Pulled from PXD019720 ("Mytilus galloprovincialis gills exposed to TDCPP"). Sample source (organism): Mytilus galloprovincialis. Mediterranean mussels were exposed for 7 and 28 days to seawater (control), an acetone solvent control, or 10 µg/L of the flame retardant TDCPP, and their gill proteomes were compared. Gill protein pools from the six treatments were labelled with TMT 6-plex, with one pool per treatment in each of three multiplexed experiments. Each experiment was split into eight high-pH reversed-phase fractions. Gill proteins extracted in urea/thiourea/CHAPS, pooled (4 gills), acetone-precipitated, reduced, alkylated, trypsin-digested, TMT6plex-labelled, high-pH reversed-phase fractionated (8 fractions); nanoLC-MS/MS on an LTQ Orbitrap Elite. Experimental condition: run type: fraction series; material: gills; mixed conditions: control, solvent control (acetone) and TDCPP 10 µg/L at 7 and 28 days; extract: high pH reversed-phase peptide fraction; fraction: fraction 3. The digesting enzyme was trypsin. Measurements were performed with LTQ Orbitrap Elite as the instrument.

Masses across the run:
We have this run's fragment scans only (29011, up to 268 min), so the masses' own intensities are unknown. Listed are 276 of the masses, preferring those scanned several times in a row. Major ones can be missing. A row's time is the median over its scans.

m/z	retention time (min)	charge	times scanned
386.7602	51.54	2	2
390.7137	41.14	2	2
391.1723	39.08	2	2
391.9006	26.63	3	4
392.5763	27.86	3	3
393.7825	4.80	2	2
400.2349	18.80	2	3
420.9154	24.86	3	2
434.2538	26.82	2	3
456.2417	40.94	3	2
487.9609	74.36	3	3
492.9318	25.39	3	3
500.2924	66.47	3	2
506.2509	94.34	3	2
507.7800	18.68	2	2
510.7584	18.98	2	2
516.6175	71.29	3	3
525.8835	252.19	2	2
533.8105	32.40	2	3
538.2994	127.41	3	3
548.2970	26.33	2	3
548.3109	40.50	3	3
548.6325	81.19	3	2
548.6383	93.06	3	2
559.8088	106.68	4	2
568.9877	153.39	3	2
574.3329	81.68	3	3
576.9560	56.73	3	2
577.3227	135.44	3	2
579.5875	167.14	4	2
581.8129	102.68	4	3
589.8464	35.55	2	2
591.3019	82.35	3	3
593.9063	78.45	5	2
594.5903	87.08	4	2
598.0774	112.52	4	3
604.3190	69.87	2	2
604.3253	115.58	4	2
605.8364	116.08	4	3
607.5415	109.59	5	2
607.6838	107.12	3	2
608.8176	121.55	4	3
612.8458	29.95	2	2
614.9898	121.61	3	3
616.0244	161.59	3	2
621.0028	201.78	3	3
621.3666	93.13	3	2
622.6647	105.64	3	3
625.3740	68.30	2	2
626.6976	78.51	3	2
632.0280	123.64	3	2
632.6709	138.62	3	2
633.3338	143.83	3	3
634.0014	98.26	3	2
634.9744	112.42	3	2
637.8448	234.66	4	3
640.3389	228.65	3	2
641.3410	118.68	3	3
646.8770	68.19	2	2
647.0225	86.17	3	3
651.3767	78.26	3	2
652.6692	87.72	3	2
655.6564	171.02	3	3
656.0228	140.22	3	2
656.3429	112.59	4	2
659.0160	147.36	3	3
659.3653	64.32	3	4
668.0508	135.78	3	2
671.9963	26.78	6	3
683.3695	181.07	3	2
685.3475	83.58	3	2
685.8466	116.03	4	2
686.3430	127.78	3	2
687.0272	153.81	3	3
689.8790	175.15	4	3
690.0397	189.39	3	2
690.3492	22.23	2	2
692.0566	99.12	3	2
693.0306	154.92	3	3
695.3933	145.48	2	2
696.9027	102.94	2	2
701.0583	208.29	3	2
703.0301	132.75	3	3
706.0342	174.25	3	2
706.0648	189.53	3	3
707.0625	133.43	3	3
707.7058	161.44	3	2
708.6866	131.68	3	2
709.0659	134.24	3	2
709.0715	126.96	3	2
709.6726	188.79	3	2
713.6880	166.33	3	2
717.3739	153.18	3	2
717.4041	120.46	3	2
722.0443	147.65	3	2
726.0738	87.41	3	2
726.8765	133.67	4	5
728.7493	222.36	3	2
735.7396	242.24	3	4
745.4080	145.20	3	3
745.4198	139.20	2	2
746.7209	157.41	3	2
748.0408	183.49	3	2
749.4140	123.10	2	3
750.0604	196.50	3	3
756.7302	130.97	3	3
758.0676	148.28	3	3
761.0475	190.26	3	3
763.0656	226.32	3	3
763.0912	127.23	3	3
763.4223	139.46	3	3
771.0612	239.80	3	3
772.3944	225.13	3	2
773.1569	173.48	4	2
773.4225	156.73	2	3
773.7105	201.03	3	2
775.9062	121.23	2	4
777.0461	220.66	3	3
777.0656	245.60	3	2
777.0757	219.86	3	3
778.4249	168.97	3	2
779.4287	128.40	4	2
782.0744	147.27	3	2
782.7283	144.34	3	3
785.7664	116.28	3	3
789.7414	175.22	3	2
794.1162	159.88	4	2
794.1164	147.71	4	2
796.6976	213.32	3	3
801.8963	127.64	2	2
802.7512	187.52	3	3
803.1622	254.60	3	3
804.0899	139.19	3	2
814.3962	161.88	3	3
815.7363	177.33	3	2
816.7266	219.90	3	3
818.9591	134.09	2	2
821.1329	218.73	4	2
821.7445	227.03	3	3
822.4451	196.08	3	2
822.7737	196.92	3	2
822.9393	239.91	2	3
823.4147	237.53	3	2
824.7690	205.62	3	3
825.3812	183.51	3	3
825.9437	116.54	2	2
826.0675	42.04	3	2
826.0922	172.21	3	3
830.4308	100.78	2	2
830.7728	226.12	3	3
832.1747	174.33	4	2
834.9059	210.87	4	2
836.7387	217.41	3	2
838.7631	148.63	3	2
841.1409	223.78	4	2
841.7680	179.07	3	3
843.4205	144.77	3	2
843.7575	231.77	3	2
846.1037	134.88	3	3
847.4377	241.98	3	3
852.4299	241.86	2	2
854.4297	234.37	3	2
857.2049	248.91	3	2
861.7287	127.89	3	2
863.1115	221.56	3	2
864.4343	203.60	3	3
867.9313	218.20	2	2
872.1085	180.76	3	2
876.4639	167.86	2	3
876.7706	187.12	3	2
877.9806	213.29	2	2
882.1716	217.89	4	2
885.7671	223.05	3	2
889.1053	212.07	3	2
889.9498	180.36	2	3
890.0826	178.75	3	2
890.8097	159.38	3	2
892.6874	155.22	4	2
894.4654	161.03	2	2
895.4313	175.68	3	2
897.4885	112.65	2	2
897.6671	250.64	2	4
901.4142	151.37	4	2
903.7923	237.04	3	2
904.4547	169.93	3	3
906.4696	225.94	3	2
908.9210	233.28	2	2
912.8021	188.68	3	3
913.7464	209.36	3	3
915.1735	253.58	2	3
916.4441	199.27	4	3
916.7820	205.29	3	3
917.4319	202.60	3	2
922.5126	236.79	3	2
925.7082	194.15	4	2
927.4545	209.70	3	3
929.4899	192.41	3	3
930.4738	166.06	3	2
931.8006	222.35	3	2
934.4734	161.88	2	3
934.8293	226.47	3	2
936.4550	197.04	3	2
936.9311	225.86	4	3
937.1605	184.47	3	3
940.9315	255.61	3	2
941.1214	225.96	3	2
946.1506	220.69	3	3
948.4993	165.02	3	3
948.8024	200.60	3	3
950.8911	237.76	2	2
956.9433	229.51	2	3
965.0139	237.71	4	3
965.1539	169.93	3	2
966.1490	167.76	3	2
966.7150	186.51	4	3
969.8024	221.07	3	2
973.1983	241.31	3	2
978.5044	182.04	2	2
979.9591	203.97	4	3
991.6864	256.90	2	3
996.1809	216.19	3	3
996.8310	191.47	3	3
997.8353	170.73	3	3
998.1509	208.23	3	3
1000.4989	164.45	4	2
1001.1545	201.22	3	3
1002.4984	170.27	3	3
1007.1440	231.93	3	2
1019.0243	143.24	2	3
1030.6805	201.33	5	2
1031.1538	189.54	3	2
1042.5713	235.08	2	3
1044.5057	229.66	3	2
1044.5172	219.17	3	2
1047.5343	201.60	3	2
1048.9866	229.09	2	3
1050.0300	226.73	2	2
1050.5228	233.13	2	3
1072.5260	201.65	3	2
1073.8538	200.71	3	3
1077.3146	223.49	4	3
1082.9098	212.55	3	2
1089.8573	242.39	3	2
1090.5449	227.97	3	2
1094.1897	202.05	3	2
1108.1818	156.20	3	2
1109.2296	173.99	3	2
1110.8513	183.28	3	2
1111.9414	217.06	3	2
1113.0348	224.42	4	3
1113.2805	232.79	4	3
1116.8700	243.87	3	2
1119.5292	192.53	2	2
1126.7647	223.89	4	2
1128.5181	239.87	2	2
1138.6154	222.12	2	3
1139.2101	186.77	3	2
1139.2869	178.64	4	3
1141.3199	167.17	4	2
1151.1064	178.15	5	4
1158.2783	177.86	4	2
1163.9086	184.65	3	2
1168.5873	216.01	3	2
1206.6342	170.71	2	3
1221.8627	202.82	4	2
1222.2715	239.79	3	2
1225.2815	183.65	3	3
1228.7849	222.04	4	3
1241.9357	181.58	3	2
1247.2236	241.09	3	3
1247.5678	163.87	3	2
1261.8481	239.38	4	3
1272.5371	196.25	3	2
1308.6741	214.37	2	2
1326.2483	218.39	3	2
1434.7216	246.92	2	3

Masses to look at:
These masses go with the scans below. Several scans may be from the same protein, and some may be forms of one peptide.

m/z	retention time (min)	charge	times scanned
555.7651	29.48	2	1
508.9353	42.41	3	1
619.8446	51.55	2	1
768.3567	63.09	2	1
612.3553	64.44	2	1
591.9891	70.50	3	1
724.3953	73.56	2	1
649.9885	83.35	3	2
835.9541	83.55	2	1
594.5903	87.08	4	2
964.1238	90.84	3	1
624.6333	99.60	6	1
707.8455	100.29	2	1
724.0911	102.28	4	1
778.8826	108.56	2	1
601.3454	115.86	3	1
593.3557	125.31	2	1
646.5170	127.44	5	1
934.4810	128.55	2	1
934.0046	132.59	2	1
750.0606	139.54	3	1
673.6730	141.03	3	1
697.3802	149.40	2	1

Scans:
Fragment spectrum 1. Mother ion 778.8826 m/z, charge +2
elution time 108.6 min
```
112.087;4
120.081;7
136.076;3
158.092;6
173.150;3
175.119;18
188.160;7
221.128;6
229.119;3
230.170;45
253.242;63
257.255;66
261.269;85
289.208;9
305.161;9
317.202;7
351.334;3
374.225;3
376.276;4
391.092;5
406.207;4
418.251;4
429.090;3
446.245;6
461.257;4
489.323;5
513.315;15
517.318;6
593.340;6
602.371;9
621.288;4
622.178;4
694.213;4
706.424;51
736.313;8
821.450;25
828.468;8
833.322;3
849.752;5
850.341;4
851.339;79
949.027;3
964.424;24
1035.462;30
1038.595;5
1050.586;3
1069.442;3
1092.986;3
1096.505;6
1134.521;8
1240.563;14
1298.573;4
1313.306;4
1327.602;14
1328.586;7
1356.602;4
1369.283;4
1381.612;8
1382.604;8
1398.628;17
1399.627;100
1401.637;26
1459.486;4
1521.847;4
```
Shortlist: {"[TMT6plex]-SGSC[Carbamidomethyl]DDLAVTFR": "99%"}
Protein: Uncharacterized protein (MGAL_10B032120, A0A8B6CYA5)
Ions assigned:
112.087 → R-NH3 immonium
120.081 → F immonium
158.092 → y1-NH3+
175.119 → y1+
230.170 → tag ion
289.208 → a1+
305.161 → y2-NH3+
317.202 → b1+
374.225 → b2+
391.092 → int C[Carbamidomethyl]DD
406.207 → y3-NH3+
461.257 → b3+
593.340 → y5+
621.288 → b4+
706.424 → y6+
736.313 → b5+
821.450 → y7+
833.322 → b6-H2O+
851.339 → b6+
964.424 → b7+
1035.462 → b8+
1096.505 → y9+
1134.521 → b9+
1240.563 → y11+

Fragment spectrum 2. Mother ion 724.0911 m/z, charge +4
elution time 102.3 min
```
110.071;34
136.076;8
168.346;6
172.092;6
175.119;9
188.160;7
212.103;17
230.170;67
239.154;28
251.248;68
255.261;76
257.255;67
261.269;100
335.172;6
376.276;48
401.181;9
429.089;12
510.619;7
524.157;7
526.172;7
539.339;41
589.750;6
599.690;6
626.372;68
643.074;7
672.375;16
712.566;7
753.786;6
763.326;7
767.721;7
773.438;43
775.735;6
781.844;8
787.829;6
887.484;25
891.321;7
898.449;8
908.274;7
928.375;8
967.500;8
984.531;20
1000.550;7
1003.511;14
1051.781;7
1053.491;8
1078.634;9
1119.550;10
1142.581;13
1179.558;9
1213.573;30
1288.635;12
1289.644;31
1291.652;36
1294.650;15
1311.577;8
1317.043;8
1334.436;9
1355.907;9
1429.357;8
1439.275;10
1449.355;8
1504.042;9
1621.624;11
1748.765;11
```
Shortlist: {"[TMT6plex]-RTYGFEDDHNDENSPNFSYK[TMT6plex]": "90%"}
Protein: Reticulocalbin-3 (MGAL_10B092212B, A0A8B6GTM1)
Ions assigned:
110.071 → H immonium
136.076 → Y immonium
230.170 → tag ion
376.276 → y1+
539.339 → y2+
626.372 → y3+
773.438 → y4+
781.844 → b11-NH3++
887.484 → y5+
967.500 → y6-NH3+
984.531 → y6+
1213.573 → b8+

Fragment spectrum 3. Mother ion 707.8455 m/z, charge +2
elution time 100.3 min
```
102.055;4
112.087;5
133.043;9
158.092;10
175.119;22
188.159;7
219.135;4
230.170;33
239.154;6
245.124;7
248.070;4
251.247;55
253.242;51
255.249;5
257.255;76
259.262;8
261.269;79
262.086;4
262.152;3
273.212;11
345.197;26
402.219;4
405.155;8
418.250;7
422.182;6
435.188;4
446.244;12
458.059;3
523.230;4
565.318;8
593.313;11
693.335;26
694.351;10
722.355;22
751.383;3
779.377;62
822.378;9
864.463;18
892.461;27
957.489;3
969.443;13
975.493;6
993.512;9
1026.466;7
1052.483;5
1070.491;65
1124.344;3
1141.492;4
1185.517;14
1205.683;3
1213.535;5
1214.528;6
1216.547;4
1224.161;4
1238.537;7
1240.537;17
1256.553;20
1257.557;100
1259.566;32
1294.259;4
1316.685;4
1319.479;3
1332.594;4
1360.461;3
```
Shortlist: {"[TMT6plex]-DTFEGLTC[Carbamidomethyl]SR": "99%"}
Protein: Laminin, alpha 3/5 (MGAL_10B077704, A0A8B6G9Q8)
Ions assigned:
102.055 → E immonium
112.087 → R-NH3 immonium
133.043 → C(cam) immonium
158.092 → y1-NH3+
175.119 → y1+
230.170 → tag ion
245.124 → y2-NH3+
262.152 → y2+
345.197 → b1+
405.155 → y3-NH3+
418.250 → a2+
422.182 → y3+
435.188 → int TFEG
446.244 → b2+
523.230 → y4+
565.318 → a3+
593.313 → b3+
693.335 → y6+
722.355 → b4+
751.383 → a5+
779.377 → b5+
822.378 → y7+
864.463 → a6+
892.461 → b6+
969.443 → y8+
975.493 → b7-H2O+
993.512 → b7+
1052.483 → y9-H2O+
1070.491 → y9+

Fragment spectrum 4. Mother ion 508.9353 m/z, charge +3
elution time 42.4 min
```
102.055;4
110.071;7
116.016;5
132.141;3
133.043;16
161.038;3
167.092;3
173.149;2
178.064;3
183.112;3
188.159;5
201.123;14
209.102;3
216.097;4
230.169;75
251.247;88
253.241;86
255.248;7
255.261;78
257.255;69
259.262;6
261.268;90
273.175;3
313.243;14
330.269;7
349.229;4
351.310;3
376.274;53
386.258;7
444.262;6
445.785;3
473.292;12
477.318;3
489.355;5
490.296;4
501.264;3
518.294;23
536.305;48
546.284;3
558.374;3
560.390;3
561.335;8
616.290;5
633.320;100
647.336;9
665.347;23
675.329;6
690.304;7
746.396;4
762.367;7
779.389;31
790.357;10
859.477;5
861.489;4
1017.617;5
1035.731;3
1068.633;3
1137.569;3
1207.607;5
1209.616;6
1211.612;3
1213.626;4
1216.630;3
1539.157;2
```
Shortlist: {"C[Carbamidomethyl]K[TMT6plex]DINEC[Carbamidomethyl]K[TMT6plex]": "99%"}
Protein: Fibrillin 1 (MGAL_10B036187, A0A8B6GUZ8)
Ions assigned:
102.055 → E immonium
133.043 → a1+
230.169 → tag ion
376.274 → y1+
490.296 → a2+
501.264 → b2-NH3+
518.294 → b2+
536.305 → y2+
616.290 → b3-NH3+
633.320 → b3+
647.336 → y3-H2O+
665.347 → y3+
762.367 → y4-NH3+
779.389 → y4+

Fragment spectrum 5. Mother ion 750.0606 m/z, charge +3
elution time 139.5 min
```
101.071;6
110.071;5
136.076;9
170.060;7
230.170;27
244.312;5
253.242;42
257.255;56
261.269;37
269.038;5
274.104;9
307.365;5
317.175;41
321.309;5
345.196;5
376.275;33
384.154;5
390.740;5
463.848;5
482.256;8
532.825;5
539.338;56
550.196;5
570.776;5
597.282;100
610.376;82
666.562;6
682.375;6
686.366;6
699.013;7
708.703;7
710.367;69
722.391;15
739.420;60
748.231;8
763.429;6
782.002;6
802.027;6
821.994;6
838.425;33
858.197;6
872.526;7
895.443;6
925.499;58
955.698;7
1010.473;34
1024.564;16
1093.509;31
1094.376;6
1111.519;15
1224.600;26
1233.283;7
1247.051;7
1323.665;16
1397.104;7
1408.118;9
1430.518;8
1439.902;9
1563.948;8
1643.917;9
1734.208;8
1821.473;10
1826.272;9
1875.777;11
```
Shortlist: {"[TMT6plex]-DHDIQGDTLVWEAYK[TMT6plex]": "99%"}
Protein: Reticulocalbin-3 (MGAL_10B092212B, A0A8B6GTM1)
Ions assigned:
101.071 → Q immonium
110.071 → H immonium
136.076 → Y immonium
230.170 → tag ion
274.104 → int GDT
345.196 → b1+
376.275 → y1+
482.256 → b2+
539.338 → y2+
597.282 → b3+
610.376 → y3+
682.375 → a4+
710.367 → b4+
722.391 → y4-NH3+
739.420 → y4+
838.425 → b5+
895.443 → b6+
925.499 → y5+
1010.473 → b7+
1024.564 → y6+
1093.509 → b8-H2O+
1111.519 → b8+
1224.600 → b9+
1323.665 → b10+

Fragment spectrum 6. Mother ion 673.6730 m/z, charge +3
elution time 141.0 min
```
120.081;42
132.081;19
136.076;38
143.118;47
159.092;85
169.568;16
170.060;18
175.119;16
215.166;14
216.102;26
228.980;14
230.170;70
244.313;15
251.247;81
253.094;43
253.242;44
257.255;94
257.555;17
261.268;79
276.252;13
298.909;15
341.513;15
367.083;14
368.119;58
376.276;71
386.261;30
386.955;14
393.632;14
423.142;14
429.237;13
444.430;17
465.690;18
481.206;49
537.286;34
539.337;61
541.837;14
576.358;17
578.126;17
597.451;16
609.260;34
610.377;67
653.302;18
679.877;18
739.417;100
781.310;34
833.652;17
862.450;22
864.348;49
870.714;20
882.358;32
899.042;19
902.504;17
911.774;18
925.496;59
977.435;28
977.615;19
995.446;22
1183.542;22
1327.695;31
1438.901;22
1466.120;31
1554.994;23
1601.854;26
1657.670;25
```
Against scan 5, the neutral mass is about 229.16 Da lighter. Shared peaks include that scan's y1+, y2+, y3+, y4+ and y5+. Shifted by that mass: scan 5's b2+ to 253.094, b3+ to 368.119, b4+ to 481.206, b5+ to 609.260, b7+ to 781.310.
Shortlist: {"DHDIQGDTLVWEAYK[TMT6plex]": "99%"}
Protein: Reticulocalbin-3 (MGAL_10B092212B, A0A8B6GTM1)
Ions assigned:
136.076 → Y immonium
159.092 → W immonium
230.170 → tag ion
253.094 → b2+
368.119 → b3+
376.276 → y1+
429.237 → int DTLV
481.206 → b4+
539.337 → y2+
609.260 → b5+
610.377 → y3+
739.417 → y4+
781.310 → b7+
864.348 → b8-H2O+
882.358 → b8+
925.496 → y5+
977.435 → b9-H2O+
995.446 → b9+

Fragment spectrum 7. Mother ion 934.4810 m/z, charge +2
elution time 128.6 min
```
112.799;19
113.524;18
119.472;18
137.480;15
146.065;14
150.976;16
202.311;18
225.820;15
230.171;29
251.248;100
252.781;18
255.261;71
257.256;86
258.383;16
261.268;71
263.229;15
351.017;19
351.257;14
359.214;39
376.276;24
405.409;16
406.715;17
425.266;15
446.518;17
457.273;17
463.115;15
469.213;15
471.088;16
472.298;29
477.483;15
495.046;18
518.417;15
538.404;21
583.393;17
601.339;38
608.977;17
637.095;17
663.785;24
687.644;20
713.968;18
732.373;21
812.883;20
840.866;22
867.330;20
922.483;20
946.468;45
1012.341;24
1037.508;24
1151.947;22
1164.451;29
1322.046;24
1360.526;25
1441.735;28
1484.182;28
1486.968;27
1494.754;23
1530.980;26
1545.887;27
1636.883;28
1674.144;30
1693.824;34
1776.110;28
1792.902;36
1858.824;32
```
Shortlist: {"[TMT6plex]-ELEMVDGSC[Carbamidomethyl]EIK[TMT6plex]": "90%"}
Protein: protein-glutamine gamma-glutamyltransferase (MGAL_10B019005, A0A8B6HHP6)
Ions assigned:
230.171 → tag ion
359.214 → b1+
376.276 → y1+
472.298 → b2+
601.339 → b3+
732.373 → b4+
922.483 → y6+
946.468 → b6+
1037.508 → y7+

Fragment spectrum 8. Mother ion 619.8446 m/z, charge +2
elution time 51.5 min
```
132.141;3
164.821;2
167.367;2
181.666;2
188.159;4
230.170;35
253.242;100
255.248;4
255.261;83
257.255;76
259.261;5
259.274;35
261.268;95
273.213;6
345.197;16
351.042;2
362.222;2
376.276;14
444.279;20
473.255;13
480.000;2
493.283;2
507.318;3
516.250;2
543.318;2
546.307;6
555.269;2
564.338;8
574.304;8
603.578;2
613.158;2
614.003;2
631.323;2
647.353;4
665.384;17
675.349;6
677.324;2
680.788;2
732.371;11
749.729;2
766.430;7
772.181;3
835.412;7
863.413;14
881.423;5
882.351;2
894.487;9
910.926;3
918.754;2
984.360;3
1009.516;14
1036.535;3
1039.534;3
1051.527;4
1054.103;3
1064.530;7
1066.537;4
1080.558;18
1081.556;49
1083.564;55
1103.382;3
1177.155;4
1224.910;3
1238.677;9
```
Shortlist: {"[TMT6plex]-DQTTGMK[TMT6plex]": "99%"}
Protein: Fibrillin 1 (MGAL_10B036187, A0A8B6GUZ8)
Ions assigned:
230.170 → tag ion
345.197 → b1+
376.276 → y1+
473.255 → b2+
507.318 → y2+
546.307 → a3+
564.338 → y3+
574.304 → b3+
647.353 → a4+
665.384 → y4+
675.349 → b4+
732.371 → b5+
766.430 → y5+
835.412 → a6+
863.413 → b6+
894.487 → y6+
1238.677 → p+

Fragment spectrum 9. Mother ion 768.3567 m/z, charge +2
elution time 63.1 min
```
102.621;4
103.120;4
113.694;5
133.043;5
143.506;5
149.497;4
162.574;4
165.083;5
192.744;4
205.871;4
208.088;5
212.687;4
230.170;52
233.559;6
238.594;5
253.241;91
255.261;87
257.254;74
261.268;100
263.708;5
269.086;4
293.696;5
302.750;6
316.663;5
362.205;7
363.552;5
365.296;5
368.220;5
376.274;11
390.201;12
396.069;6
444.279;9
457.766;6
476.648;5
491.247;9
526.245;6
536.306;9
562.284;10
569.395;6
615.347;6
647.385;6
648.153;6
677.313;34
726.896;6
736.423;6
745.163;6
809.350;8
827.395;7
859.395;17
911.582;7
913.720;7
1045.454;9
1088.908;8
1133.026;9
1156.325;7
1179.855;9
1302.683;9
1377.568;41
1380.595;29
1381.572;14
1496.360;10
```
Shortlist: {"[TMT6plex]-C[Carbamidomethyl]TADC[Carbamidomethyl]YC[Carbamidomethyl]K[TMT6plex]": "90%"}
Protein: Fibrillin 1 (MGAL_10B036187, A0A8B6GUZ8)
Ions assigned:
133.043 → C(cam) immonium
230.170 → tag ion
362.205 → a1+
376.274 → y1+
390.201 → b1+
491.247 → b2+
536.306 → y2+
562.284 → b3+
677.313 → b4+
859.395 → y4+
1045.454 → y6+

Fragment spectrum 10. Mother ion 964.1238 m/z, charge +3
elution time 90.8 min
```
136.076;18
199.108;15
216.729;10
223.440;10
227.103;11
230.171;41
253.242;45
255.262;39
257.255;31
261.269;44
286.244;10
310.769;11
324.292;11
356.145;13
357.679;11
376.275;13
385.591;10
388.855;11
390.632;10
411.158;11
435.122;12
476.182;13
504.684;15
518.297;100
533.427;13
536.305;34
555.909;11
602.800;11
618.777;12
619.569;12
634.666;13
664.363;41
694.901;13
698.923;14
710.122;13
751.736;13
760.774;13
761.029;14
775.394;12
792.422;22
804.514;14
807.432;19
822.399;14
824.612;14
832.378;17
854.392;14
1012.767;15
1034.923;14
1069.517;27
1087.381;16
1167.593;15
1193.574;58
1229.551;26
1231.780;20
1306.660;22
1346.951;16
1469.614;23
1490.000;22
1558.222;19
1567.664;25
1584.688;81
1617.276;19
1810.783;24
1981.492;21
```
Shortlist: {"C[Carbamidomethyl]K[TMT6plex]PGYTQELPEEC[Carbamidomethyl]GGYQQC[Carbamidomethyl]K[TMT6plex]": "90%"}
Protein: Fibrillin 1 (MGAL_10B036187, A0A8B6GUZ8)
Ions assigned:
136.076 → Y immonium
230.171 → tag ion
356.145 → int PEE
376.275 → y1+
518.297 → b2+
536.305 → y2+
664.363 → y3+
775.394 → y4-NH3+
792.422 → y4+
822.399 → b12-H2O++
1069.517 → y7+
1193.574 → b8+
1229.551 → y8+
1306.660 → b9+
1469.614 → y10-H2O+
1567.664 → y11-NH3+
1584.688 → y11+

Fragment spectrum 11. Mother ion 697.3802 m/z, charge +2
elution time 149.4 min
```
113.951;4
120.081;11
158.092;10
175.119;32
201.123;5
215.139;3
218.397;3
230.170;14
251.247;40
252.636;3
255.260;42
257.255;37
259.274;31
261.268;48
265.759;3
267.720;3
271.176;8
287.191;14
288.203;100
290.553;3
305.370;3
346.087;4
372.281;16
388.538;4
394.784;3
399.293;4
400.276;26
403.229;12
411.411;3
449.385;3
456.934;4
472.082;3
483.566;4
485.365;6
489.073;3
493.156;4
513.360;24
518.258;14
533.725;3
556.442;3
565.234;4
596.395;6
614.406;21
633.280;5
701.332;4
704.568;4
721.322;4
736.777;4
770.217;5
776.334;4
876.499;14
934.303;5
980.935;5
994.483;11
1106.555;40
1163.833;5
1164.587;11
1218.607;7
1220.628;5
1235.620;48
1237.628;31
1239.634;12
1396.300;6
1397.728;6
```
Shortlist: {"[TMT6plex]-GLITFDDDLR": "99%"}
Protein: Laminin, alpha 3/5 (MGAL_10B077704, A0A8B6G9Q8)
Ions assigned:
120.081 → F immonium
158.092 → y1-NH3+
175.119 → y1+
215.139 → int IT
230.170 → tag ion
271.176 → y2-NH3+
287.191 → b1+
288.203 → y2+
346.087 → int DDD
372.281 → a2+
400.276 → b2+
403.229 → y3+
485.365 → a3+
493.156 → int FDDD
513.360 → b3+
518.258 → y4+
596.395 → b4-H2O+
614.406 → b4+
633.280 → y5+
876.499 → b6+
994.483 → y8+
1106.555 → b8+

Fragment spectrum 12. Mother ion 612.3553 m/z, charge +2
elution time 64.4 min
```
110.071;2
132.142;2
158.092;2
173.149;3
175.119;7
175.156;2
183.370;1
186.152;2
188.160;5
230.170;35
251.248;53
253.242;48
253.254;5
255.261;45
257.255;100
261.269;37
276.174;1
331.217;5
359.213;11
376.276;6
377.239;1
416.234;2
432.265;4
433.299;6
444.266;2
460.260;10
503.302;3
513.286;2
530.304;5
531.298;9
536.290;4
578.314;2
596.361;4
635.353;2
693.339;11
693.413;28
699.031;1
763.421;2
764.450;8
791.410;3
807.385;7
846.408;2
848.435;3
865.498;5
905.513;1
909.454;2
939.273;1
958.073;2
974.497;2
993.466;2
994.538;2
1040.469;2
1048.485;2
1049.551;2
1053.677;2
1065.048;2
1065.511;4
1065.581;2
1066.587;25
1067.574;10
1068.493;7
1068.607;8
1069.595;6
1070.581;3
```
Shortlist: {"[TMT6plex]-ETAPYGK[TMT6plex]": "99%"}
Protein: a variant or close relative of protein-glutamine gamma-glutamyltransferase (MGAL_10B019005, A0A8B6HHP6)
Ions assigned:
230.170 → tag ion
331.217 → a1+
359.213 → b1+
376.276 → y1+
432.265 → a2+
433.299 → y2+
460.260 → b2+
503.302 → a3+
513.286 → b3-H2O+
531.298 → b3+
596.361 → y3+
693.413 → y4+
763.421 → a5+
764.450 → y5+
791.410 → b5+
848.435 → b6+
865.498 → y6+
Apparently also in the isolation window: [TMT6plex]-FSNDNIQR [z=2] - y1+ 175.119, y4+ 530.304, b3+ 578.314, b4+ 693.339, b5+ 807.385, y7+ 846.408

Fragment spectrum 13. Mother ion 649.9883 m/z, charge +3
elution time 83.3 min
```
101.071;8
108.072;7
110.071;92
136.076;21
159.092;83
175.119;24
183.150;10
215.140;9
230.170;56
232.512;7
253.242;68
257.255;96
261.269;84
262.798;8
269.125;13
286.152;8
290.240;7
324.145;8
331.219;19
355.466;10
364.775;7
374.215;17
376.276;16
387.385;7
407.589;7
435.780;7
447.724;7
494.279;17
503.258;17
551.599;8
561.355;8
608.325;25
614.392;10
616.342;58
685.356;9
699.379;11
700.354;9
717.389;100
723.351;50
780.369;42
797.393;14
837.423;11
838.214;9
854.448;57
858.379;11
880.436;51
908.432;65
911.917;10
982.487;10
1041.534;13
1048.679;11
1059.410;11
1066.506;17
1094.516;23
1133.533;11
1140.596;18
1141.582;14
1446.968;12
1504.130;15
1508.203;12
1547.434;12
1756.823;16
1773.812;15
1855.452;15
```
Shortlist: {"[TMT6plex]-TYNDGQWHTIEAQR": "99%"}
Protein: Laminin, alpha 3/5 (MGAL_10B077704, A0A8B6G9Q8)
Ions assigned:
101.071 → Q immonium
110.071 → H immonium
136.076 → Y immonium
159.092 → W immonium
175.119 → y1+
215.140 → int TI
230.170 → tag ion
286.152 → y2-NH3+
324.145 → int WH
331.219 → b1+
374.215 → y3+
494.279 → b2+
503.258 → y4+
608.325 → b3+
616.342 → y5+
699.379 → y6-H2O+
717.389 → y6+
723.351 → b4+
780.369 → b5+
837.423 → y7-NH3+
854.448 → y7+
880.436 → a6+
908.432 → b6+
1094.516 → b7+
1756.823 → b13-NH3+

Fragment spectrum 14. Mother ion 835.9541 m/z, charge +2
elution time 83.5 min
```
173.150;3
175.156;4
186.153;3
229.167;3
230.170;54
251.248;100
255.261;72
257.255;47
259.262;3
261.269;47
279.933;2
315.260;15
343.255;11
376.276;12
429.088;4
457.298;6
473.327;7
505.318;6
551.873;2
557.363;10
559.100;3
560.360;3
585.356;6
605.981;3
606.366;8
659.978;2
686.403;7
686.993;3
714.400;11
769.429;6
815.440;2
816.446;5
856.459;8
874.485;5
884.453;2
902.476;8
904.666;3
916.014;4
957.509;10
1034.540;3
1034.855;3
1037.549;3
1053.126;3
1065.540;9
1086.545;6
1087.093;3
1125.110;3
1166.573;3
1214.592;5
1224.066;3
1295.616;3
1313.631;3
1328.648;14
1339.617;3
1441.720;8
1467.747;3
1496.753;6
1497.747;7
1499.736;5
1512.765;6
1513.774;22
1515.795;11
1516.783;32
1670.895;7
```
Shortlist: {"[TMT6plex]-INQQ[Deamidated]TSYTEK[TMT6plex]": "99%"}
Protein: DUF4476 domain-containing protein (MGAL_10B066560, A0A8B6H7A5)
Ions assigned:
230.170 → tag ion
315.260 → a1+
343.255 → b1+
376.276 → y1+
457.298 → b2+
505.318 → y2+
557.363 → a3+
585.356 → b3+
606.366 → y3+
686.403 → a4+
714.400 → b4+
769.429 → y4+
815.440 → b5+
856.459 → y5+
874.485 → a6+
902.476 → b6+
957.509 → y6+
1037.549 → a7+
1065.540 → b7+
1086.545 → y7+
1166.573 → b8+
1214.592 → y8+
1295.616 → b9+
1328.648 → y9+
1670.895 → p+

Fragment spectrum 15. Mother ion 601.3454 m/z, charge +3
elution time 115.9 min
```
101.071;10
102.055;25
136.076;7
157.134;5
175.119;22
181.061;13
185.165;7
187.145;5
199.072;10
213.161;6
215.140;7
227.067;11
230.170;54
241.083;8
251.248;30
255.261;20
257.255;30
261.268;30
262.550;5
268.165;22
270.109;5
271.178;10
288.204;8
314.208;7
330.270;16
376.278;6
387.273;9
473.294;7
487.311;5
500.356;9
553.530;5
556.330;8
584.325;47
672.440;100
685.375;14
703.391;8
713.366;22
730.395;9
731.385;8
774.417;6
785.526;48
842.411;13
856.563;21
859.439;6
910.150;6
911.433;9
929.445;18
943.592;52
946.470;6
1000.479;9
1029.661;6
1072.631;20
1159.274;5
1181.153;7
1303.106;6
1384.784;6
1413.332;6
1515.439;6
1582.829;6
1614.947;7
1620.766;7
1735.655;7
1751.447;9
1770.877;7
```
Shortlist: {"QDK[TMT6plex]EESAIATIVIR": "99%"}
Protein: T-complex protein 1 subunit theta (MGAL_10B079740, A0A8B6CDY5)
Ions assigned:
101.071 → a1+
102.055 → E immonium
175.119 → y1+
185.165 → int IV-CO
187.145 → int TI-CO
213.161 → int IV
215.140 → int TI
227.067 → b2-NH3+
230.170 → tag ion
271.178 → y2-NH3+
288.204 → y2+
314.208 → int TIV
387.273 → y3+
473.294 → int DK[TMT6plex]
487.311 → int K[TMT6plex]E
500.356 → y4+
584.325 → b3-NH3+
672.440 → y6+
713.366 → b4-NH3+
730.395 → b4+
785.526 → y7+
842.411 → b5-NH3+
856.563 → y8+
859.439 → b5+
929.445 → b6-NH3+
943.592 → y9+
946.470 → b6+
1000.479 → b7-NH3+
1072.631 → y10+

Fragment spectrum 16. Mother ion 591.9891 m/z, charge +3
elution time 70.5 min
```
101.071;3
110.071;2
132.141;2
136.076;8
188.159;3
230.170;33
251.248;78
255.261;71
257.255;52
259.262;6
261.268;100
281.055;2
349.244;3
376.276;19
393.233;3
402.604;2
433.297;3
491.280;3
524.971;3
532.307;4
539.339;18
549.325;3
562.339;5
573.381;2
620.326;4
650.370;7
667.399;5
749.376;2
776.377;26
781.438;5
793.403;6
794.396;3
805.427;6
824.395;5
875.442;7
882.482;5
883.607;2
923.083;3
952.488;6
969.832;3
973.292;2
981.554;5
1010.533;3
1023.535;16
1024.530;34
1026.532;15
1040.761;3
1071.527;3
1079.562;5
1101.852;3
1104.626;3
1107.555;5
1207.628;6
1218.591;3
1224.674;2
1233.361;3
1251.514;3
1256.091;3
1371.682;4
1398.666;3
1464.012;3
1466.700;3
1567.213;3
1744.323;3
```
Shortlist: {"[TMT6plex]-YREDVTNQYK[TMT6plex]": "99%"}
Protein: protein-glutamine gamma-glutamyltransferase (MGAL_10B019005, A0A8B6HHP6)
Ions assigned:
101.071 → Q immonium
136.076 → Y immonium
230.170 → tag ion
376.276 → y1+
393.233 → b1+
491.280 → y6++
532.307 → b2-NH3+
539.339 → y2+
549.325 → b2+
650.370 → a3+
667.399 → y3+
776.377 → b4-NH3+
781.438 → y4+
793.403 → b4+
875.442 → b5-NH3+
882.482 → y5+
981.554 → y6+
1079.562 → y7-NH3+
1107.555 → b7+
1207.628 → y8-H2O+
1218.591 → b8-NH3+
1398.666 → b9+

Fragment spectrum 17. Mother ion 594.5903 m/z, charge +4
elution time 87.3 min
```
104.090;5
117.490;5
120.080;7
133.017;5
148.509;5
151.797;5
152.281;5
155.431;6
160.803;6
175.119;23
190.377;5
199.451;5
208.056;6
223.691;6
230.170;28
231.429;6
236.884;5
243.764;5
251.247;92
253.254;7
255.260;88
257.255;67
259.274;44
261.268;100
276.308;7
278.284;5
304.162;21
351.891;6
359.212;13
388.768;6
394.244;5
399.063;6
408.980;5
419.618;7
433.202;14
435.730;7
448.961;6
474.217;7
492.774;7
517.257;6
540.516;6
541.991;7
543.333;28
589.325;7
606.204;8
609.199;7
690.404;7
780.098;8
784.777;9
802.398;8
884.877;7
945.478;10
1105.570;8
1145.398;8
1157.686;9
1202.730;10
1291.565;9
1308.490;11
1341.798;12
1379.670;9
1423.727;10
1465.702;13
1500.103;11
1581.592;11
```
Shortlist: {"[TMT6plex]-K[TMT6plex]LEAEQIAK[TMT6plex]EDEER": "90%"}
Protein: DPY30 domain-containing protein (MGAL_10B061985, A0A8B6HE47)
Ions assigned:
175.119 → y1+
230.170 → tag ion
304.162 → y2+
433.202 → y3+
1105.570 → y7+
1157.686 → b6+
1341.798 → b8+

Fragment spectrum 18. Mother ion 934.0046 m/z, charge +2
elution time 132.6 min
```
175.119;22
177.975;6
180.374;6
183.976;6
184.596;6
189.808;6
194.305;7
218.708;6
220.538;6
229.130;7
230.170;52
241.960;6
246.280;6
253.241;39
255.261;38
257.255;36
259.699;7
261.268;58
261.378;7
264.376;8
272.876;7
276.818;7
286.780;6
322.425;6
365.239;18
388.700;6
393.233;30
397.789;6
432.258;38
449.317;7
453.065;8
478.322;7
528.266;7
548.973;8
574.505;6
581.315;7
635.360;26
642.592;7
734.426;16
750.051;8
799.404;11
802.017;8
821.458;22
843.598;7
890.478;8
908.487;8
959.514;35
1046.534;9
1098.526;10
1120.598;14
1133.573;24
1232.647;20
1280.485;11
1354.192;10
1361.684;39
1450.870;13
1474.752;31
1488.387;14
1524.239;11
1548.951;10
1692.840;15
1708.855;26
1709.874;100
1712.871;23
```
Shortlist: {"[TMT6plex]-YIEVSSP[Oxidation]VISDSVAR": "75%"}
Protein: Uncharacterized protein (MGAL_10B032120, A0A8B6CYA5), if the peptide is right
Ions assigned:
175.119 → y1+
229.130 → y2-NH3+
230.170 → tag ion
365.239 → a1+
393.233 → b1+
432.258 → y4+
478.322 → a2+
528.266 → int P[Oxidation]VISD
635.360 → b3+
734.426 → b4+
821.458 → b5+
890.478 → b6-H2O+
908.487 → b6+
959.514 → y9+
1046.534 → y10+
1120.598 → b8+
1133.573 → y11+
1232.647 → y12+
1361.684 → y13+
1474.752 → y14+

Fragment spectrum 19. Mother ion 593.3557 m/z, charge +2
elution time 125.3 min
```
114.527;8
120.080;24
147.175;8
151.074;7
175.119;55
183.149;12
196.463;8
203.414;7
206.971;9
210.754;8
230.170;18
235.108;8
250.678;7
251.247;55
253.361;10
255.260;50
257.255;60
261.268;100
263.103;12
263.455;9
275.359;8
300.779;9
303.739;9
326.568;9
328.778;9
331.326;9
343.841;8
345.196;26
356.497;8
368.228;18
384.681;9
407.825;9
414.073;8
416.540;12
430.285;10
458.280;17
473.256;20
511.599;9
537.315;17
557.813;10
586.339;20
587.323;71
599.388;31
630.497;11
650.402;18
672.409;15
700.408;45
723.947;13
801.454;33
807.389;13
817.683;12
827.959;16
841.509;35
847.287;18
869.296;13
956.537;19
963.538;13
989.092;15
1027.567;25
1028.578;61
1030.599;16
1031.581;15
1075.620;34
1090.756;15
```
Shortlist: {"[TMT6plex]-DLELTPLR": "98%"}
Protein: Laminin, alpha 3/5 (MGAL_10B077704, A0A8B6G9Q8)
Ions assigned:
175.119 → y1+
230.170 → tag ion
345.196 → b1+
368.228 → y3-NH3+
430.285 → a2+
458.280 → b2+
587.323 → b3+
599.388 → y5+
672.409 → a4+
700.408 → b4+
801.454 → b5+
841.509 → y7+

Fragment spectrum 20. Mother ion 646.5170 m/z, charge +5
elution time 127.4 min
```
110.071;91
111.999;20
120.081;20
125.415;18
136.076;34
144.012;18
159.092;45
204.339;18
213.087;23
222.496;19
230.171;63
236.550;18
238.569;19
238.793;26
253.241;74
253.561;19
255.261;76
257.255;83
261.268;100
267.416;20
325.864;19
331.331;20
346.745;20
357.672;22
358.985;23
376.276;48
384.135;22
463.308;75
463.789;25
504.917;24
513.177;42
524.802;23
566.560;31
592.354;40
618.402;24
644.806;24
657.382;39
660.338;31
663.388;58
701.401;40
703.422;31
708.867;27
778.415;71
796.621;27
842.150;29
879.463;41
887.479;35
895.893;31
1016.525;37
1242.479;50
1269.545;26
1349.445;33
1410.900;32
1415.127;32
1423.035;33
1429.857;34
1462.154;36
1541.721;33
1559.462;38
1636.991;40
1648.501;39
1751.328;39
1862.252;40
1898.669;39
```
Shortlist: {"MDHEEVK[TMT6plex]DWIIPPDYDHTDAESK[TMT6plex]": "90%"}
Protein: Reticulocalbin-3 (MGAL_10B092212B, A0A8B6GTM1)
Ions assigned:
110.071 → H immonium
136.076 → Y immonium
159.092 → W immonium
230.171 → tag ion
376.276 → y1+
384.135 → b3+
463.308 → y2+
504.917 → b10+++
513.177 → b4+
592.354 → y3+
663.388 → y4+
701.401 → int EVK[TMT6plex]D
778.415 → y5+
879.463 → y6+
1016.525 → y7+

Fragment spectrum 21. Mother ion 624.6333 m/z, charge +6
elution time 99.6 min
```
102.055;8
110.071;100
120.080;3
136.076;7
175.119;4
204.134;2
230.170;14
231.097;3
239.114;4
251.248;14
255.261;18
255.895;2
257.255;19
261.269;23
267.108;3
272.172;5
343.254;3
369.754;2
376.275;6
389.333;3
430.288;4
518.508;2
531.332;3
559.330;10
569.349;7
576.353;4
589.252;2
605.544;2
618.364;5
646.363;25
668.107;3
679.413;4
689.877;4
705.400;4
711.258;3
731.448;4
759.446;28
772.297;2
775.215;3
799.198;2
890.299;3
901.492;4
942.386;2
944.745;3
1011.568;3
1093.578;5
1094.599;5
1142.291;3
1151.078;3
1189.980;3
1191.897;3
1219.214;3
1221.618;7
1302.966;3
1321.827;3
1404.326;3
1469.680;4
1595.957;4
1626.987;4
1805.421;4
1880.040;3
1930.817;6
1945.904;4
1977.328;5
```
Shortlist: {"[TMT6plex]-LSESLHEEEGEHNNDYDHEAFLGREEAK[TMT6plex]": "90%"}
Protein: Reticulocalbin-3 (MGAL_10B092212B, A0A8B6GTM1)
Ions assigned:
102.055 → E immonium
110.071 → H immonium
120.080 → F immonium
136.076 → Y immonium
230.170 → tag ion
239.114 → int HE-CO
267.108 → int HE
343.254 → b1+
376.275 → y1+
430.288 → b2+
531.332 → a3+
559.330 → b3+
576.353 → y3+
618.364 → a4+
646.363 → b4+
689.877 → y10++
705.400 → y4+
731.448 → a5+
759.446 → b5+
901.492 → y6-NH3+
1469.680 → b11+

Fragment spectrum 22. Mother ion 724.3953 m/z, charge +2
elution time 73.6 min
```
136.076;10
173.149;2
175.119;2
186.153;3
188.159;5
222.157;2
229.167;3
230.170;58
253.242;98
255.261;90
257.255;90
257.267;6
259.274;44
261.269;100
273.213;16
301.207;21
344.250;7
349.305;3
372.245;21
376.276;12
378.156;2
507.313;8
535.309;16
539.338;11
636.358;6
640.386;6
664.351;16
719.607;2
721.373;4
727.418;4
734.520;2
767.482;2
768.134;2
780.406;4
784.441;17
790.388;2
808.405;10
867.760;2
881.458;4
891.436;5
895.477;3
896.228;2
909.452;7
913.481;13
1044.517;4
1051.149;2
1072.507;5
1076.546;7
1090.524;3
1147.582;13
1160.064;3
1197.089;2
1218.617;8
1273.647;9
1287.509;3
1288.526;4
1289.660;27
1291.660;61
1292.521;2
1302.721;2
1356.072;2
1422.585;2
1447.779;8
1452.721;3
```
Shortlist: {"[TMT6plex]-AAYEGSTYK[TMT6plex]": "99%"}
Protein: Uncharacterized protein (MGAL_10B032120, A0A8B6CYA5)
Ions assigned:
136.076 → Y immonium
230.170 → tag ion
273.213 → a1+
301.207 → b1+
344.250 → a2+
372.245 → b2+
376.276 → y1+
507.313 → a3+
535.309 → b3+
539.338 → y2+
636.358 → a4+
640.386 → y3+
664.351 → b4+
721.373 → b5+
727.418 → y4+
780.406 → a6+
784.441 → y5+
790.388 → b6-H2O+
808.405 → b6+
881.458 → a7+
891.436 → b7-H2O+
895.477 → y6-H2O+
909.452 → b7+
913.481 → y6+
1044.517 → a8+
1072.507 → b8+
1076.546 → y7+
1147.582 → y8+
1447.779 → p+

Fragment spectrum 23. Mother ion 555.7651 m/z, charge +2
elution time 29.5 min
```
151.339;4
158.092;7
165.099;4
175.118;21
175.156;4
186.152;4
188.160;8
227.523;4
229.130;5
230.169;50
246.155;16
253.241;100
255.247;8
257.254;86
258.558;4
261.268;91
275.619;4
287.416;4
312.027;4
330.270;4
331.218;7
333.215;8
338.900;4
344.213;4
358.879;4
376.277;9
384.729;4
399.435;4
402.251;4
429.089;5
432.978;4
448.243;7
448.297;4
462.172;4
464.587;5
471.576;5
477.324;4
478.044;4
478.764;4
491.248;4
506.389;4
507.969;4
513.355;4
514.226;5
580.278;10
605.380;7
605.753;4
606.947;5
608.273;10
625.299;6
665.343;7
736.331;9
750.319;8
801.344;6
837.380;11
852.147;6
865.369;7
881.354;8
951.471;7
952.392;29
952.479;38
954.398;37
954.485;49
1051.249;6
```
Shortlist: {"[TMT6plex]-MSC[Carbamidomethyl]QEAR": "90%"}
Protein: DUF4476 domain-containing protein (MGAL_10B066560, A0A8B6H7A5)
Ions assigned:
158.092 → y1-NH3+
175.118 → y1+
229.130 → y2-NH3+
230.169 → tag ion
246.155 → y2+
333.215 → a1+
448.243 → b2+
580.278 → a3+
608.273 → b3+
736.331 → b4+
750.319 → y6+
837.380 → a5+
865.369 → b5+

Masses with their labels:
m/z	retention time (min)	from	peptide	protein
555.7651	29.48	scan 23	[TMT6plex]-MSC[Carbamidomethyl]QEAR	DUF4476 domain-containing protein (A0A8B6H7A5)
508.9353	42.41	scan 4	C[Carbamidomethyl]K[TMT6plex]DINEC[Carbamidomethyl]K[TMT6plex]	Fibrillin 1 (A0A8B6GUZ8)
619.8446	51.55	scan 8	[TMT6plex]-DQTTGMK[TMT6plex]	Fibrillin 1 (A0A8B6GUZ8)
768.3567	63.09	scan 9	[TMT6plex]-C[Carbamidomethyl]TADC[Carbamidomethyl]YC[Carbamidomethyl]K[TMT6plex]	Fibrillin 1 (A0A8B6GUZ8)
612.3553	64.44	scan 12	[TMT6plex]-ETAPYGK[TMT6plex]	a variant or close relative of protein-glutamine gamma-glutamyltransferase (A0A8B6HHP6)
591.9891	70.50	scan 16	[TMT6plex]-YREDVTNQYK[TMT6plex]	protein-glutamine gamma-glutamyltransferase (A0A8B6HHP6)
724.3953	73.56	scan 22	[TMT6plex]-AAYEGSTYK[TMT6plex]	Uncharacterized protein (A0A8B6CYA5)
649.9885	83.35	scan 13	[TMT6plex]-TYNDGQWHTIEAQR	Laminin, alpha 3/5 (A0A8B6G9Q8)
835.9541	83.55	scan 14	[TMT6plex]-INQQ[Deamidated]TSYTEK[TMT6plex]	DUF4476 domain-containing protein (A0A8B6H7A5)
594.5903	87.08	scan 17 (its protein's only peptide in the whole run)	[TMT6plex]-K[TMT6plex]LEAEQIAK[TMT6plex]EDEER	DPY30 domain-containing protein (A0A8B6HE47) (rests on one peptide)
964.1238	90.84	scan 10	C[Carbamidomethyl]K[TMT6plex]PGYTQELPEEC[Carbamidomethyl]GGYQQC[Carbamidomethyl]K[TMT6plex]	Fibrillin 1 (A0A8B6GUZ8)
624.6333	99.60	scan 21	[TMT6plex]-LSESLHEEEGEHNNDYDHEAFLGREEAK[TMT6plex]	Reticulocalbin-3 (A0A8B6GTM1)
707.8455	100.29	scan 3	[TMT6plex]-DTFEGLTC[Carbamidomethyl]SR	Laminin, alpha 3/5 (A0A8B6G9Q8)
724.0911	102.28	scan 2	[TMT6plex]-RTYGFEDDHNDENSPNFSYK[TMT6plex]	Reticulocalbin-3 (A0A8B6GTM1)
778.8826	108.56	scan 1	[TMT6plex]-SGSC[Carbamidomethyl]DDLAVTFR	Uncharacterized protein (A0A8B6CYA5)
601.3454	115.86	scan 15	QDK[TMT6plex]EESAIATIVIR	T-complex protein 1 subunit theta (A0A8B6CDY5)
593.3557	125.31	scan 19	[TMT6plex]-DLELTPLR	Laminin, alpha 3/5 (A0A8B6G9Q8)
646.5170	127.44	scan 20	MDHEEVK[TMT6plex]DWIIPPDYDHTDAESK[TMT6plex]	Reticulocalbin-3 (A0A8B6GTM1)
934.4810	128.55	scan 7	[TMT6plex]-ELEMVDGSC[Carbamidomethyl]EIK[TMT6plex]	protein-glutamine gamma-glutamyltransferase (A0A8B6HHP6)
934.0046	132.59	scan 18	[TMT6plex]-YIEVSSP[Oxidation]VISDSVAR (uncertain)	Uncharacterized protein (A0A8B6CYA5), if the peptide is right
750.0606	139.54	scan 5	[TMT6plex]-DHDIQGDTLVWEAYK[TMT6plex]	Reticulocalbin-3 (A0A8B6GTM1)
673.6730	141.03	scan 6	DHDIQGDTLVWEAYK[TMT6plex]	Reticulocalbin-3 (A0A8B6GTM1)
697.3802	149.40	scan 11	[TMT6plex]-GLITFDDDLR	Laminin, alpha 3/5 (A0A8B6G9Q8)

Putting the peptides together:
- Scans 1 and 22: 2 peptides of Uncharacterized protein (MGAL_10B032120, A0A8B6CYA5). These scans cover residues 408-416 and 684-695 of its 856 residues. Scan 18 may belong here too.
- Scans 2, 5, 6, 20 and 21: 4 peptides of Reticulocalbin-3 (MGAL_10B092212B, A0A8B6GTM1). These scans cover residues 38-65, 121-135, 137-156 and 254-276 of its 320 residues.
- Scans 3, 11, 13 and 19: 4 peptides of Laminin, alpha 3/5 (MGAL_10B077704, A0A8B6G9Q8). These scans cover residues 672-681, 1300-1309, 2176-2183 and 2962-2975 of its 3651 residues.
- Scans 4, 8, 9 and 10: 4 peptides of Fibrillin 1 (MGAL_10B036187, A0A8B6GUZ8). These scans cover residues 429-448, 817-824, 988-995 and 1347-1353 of its 1369 residues.
- Scans 7, 12 and 16: 3 peptides of protein-glutamine gamma-glutamyltransferase (MGAL_10B019005, A0A8B6HHP6) or of its close relatives.
- Scans 14 and 23: 2 peptides of DUF4476 domain-containing protein (MGAL_10B066560, A0A8B6H7A5). These scans cover residues 18-27 and 71-77 of its 258 residues.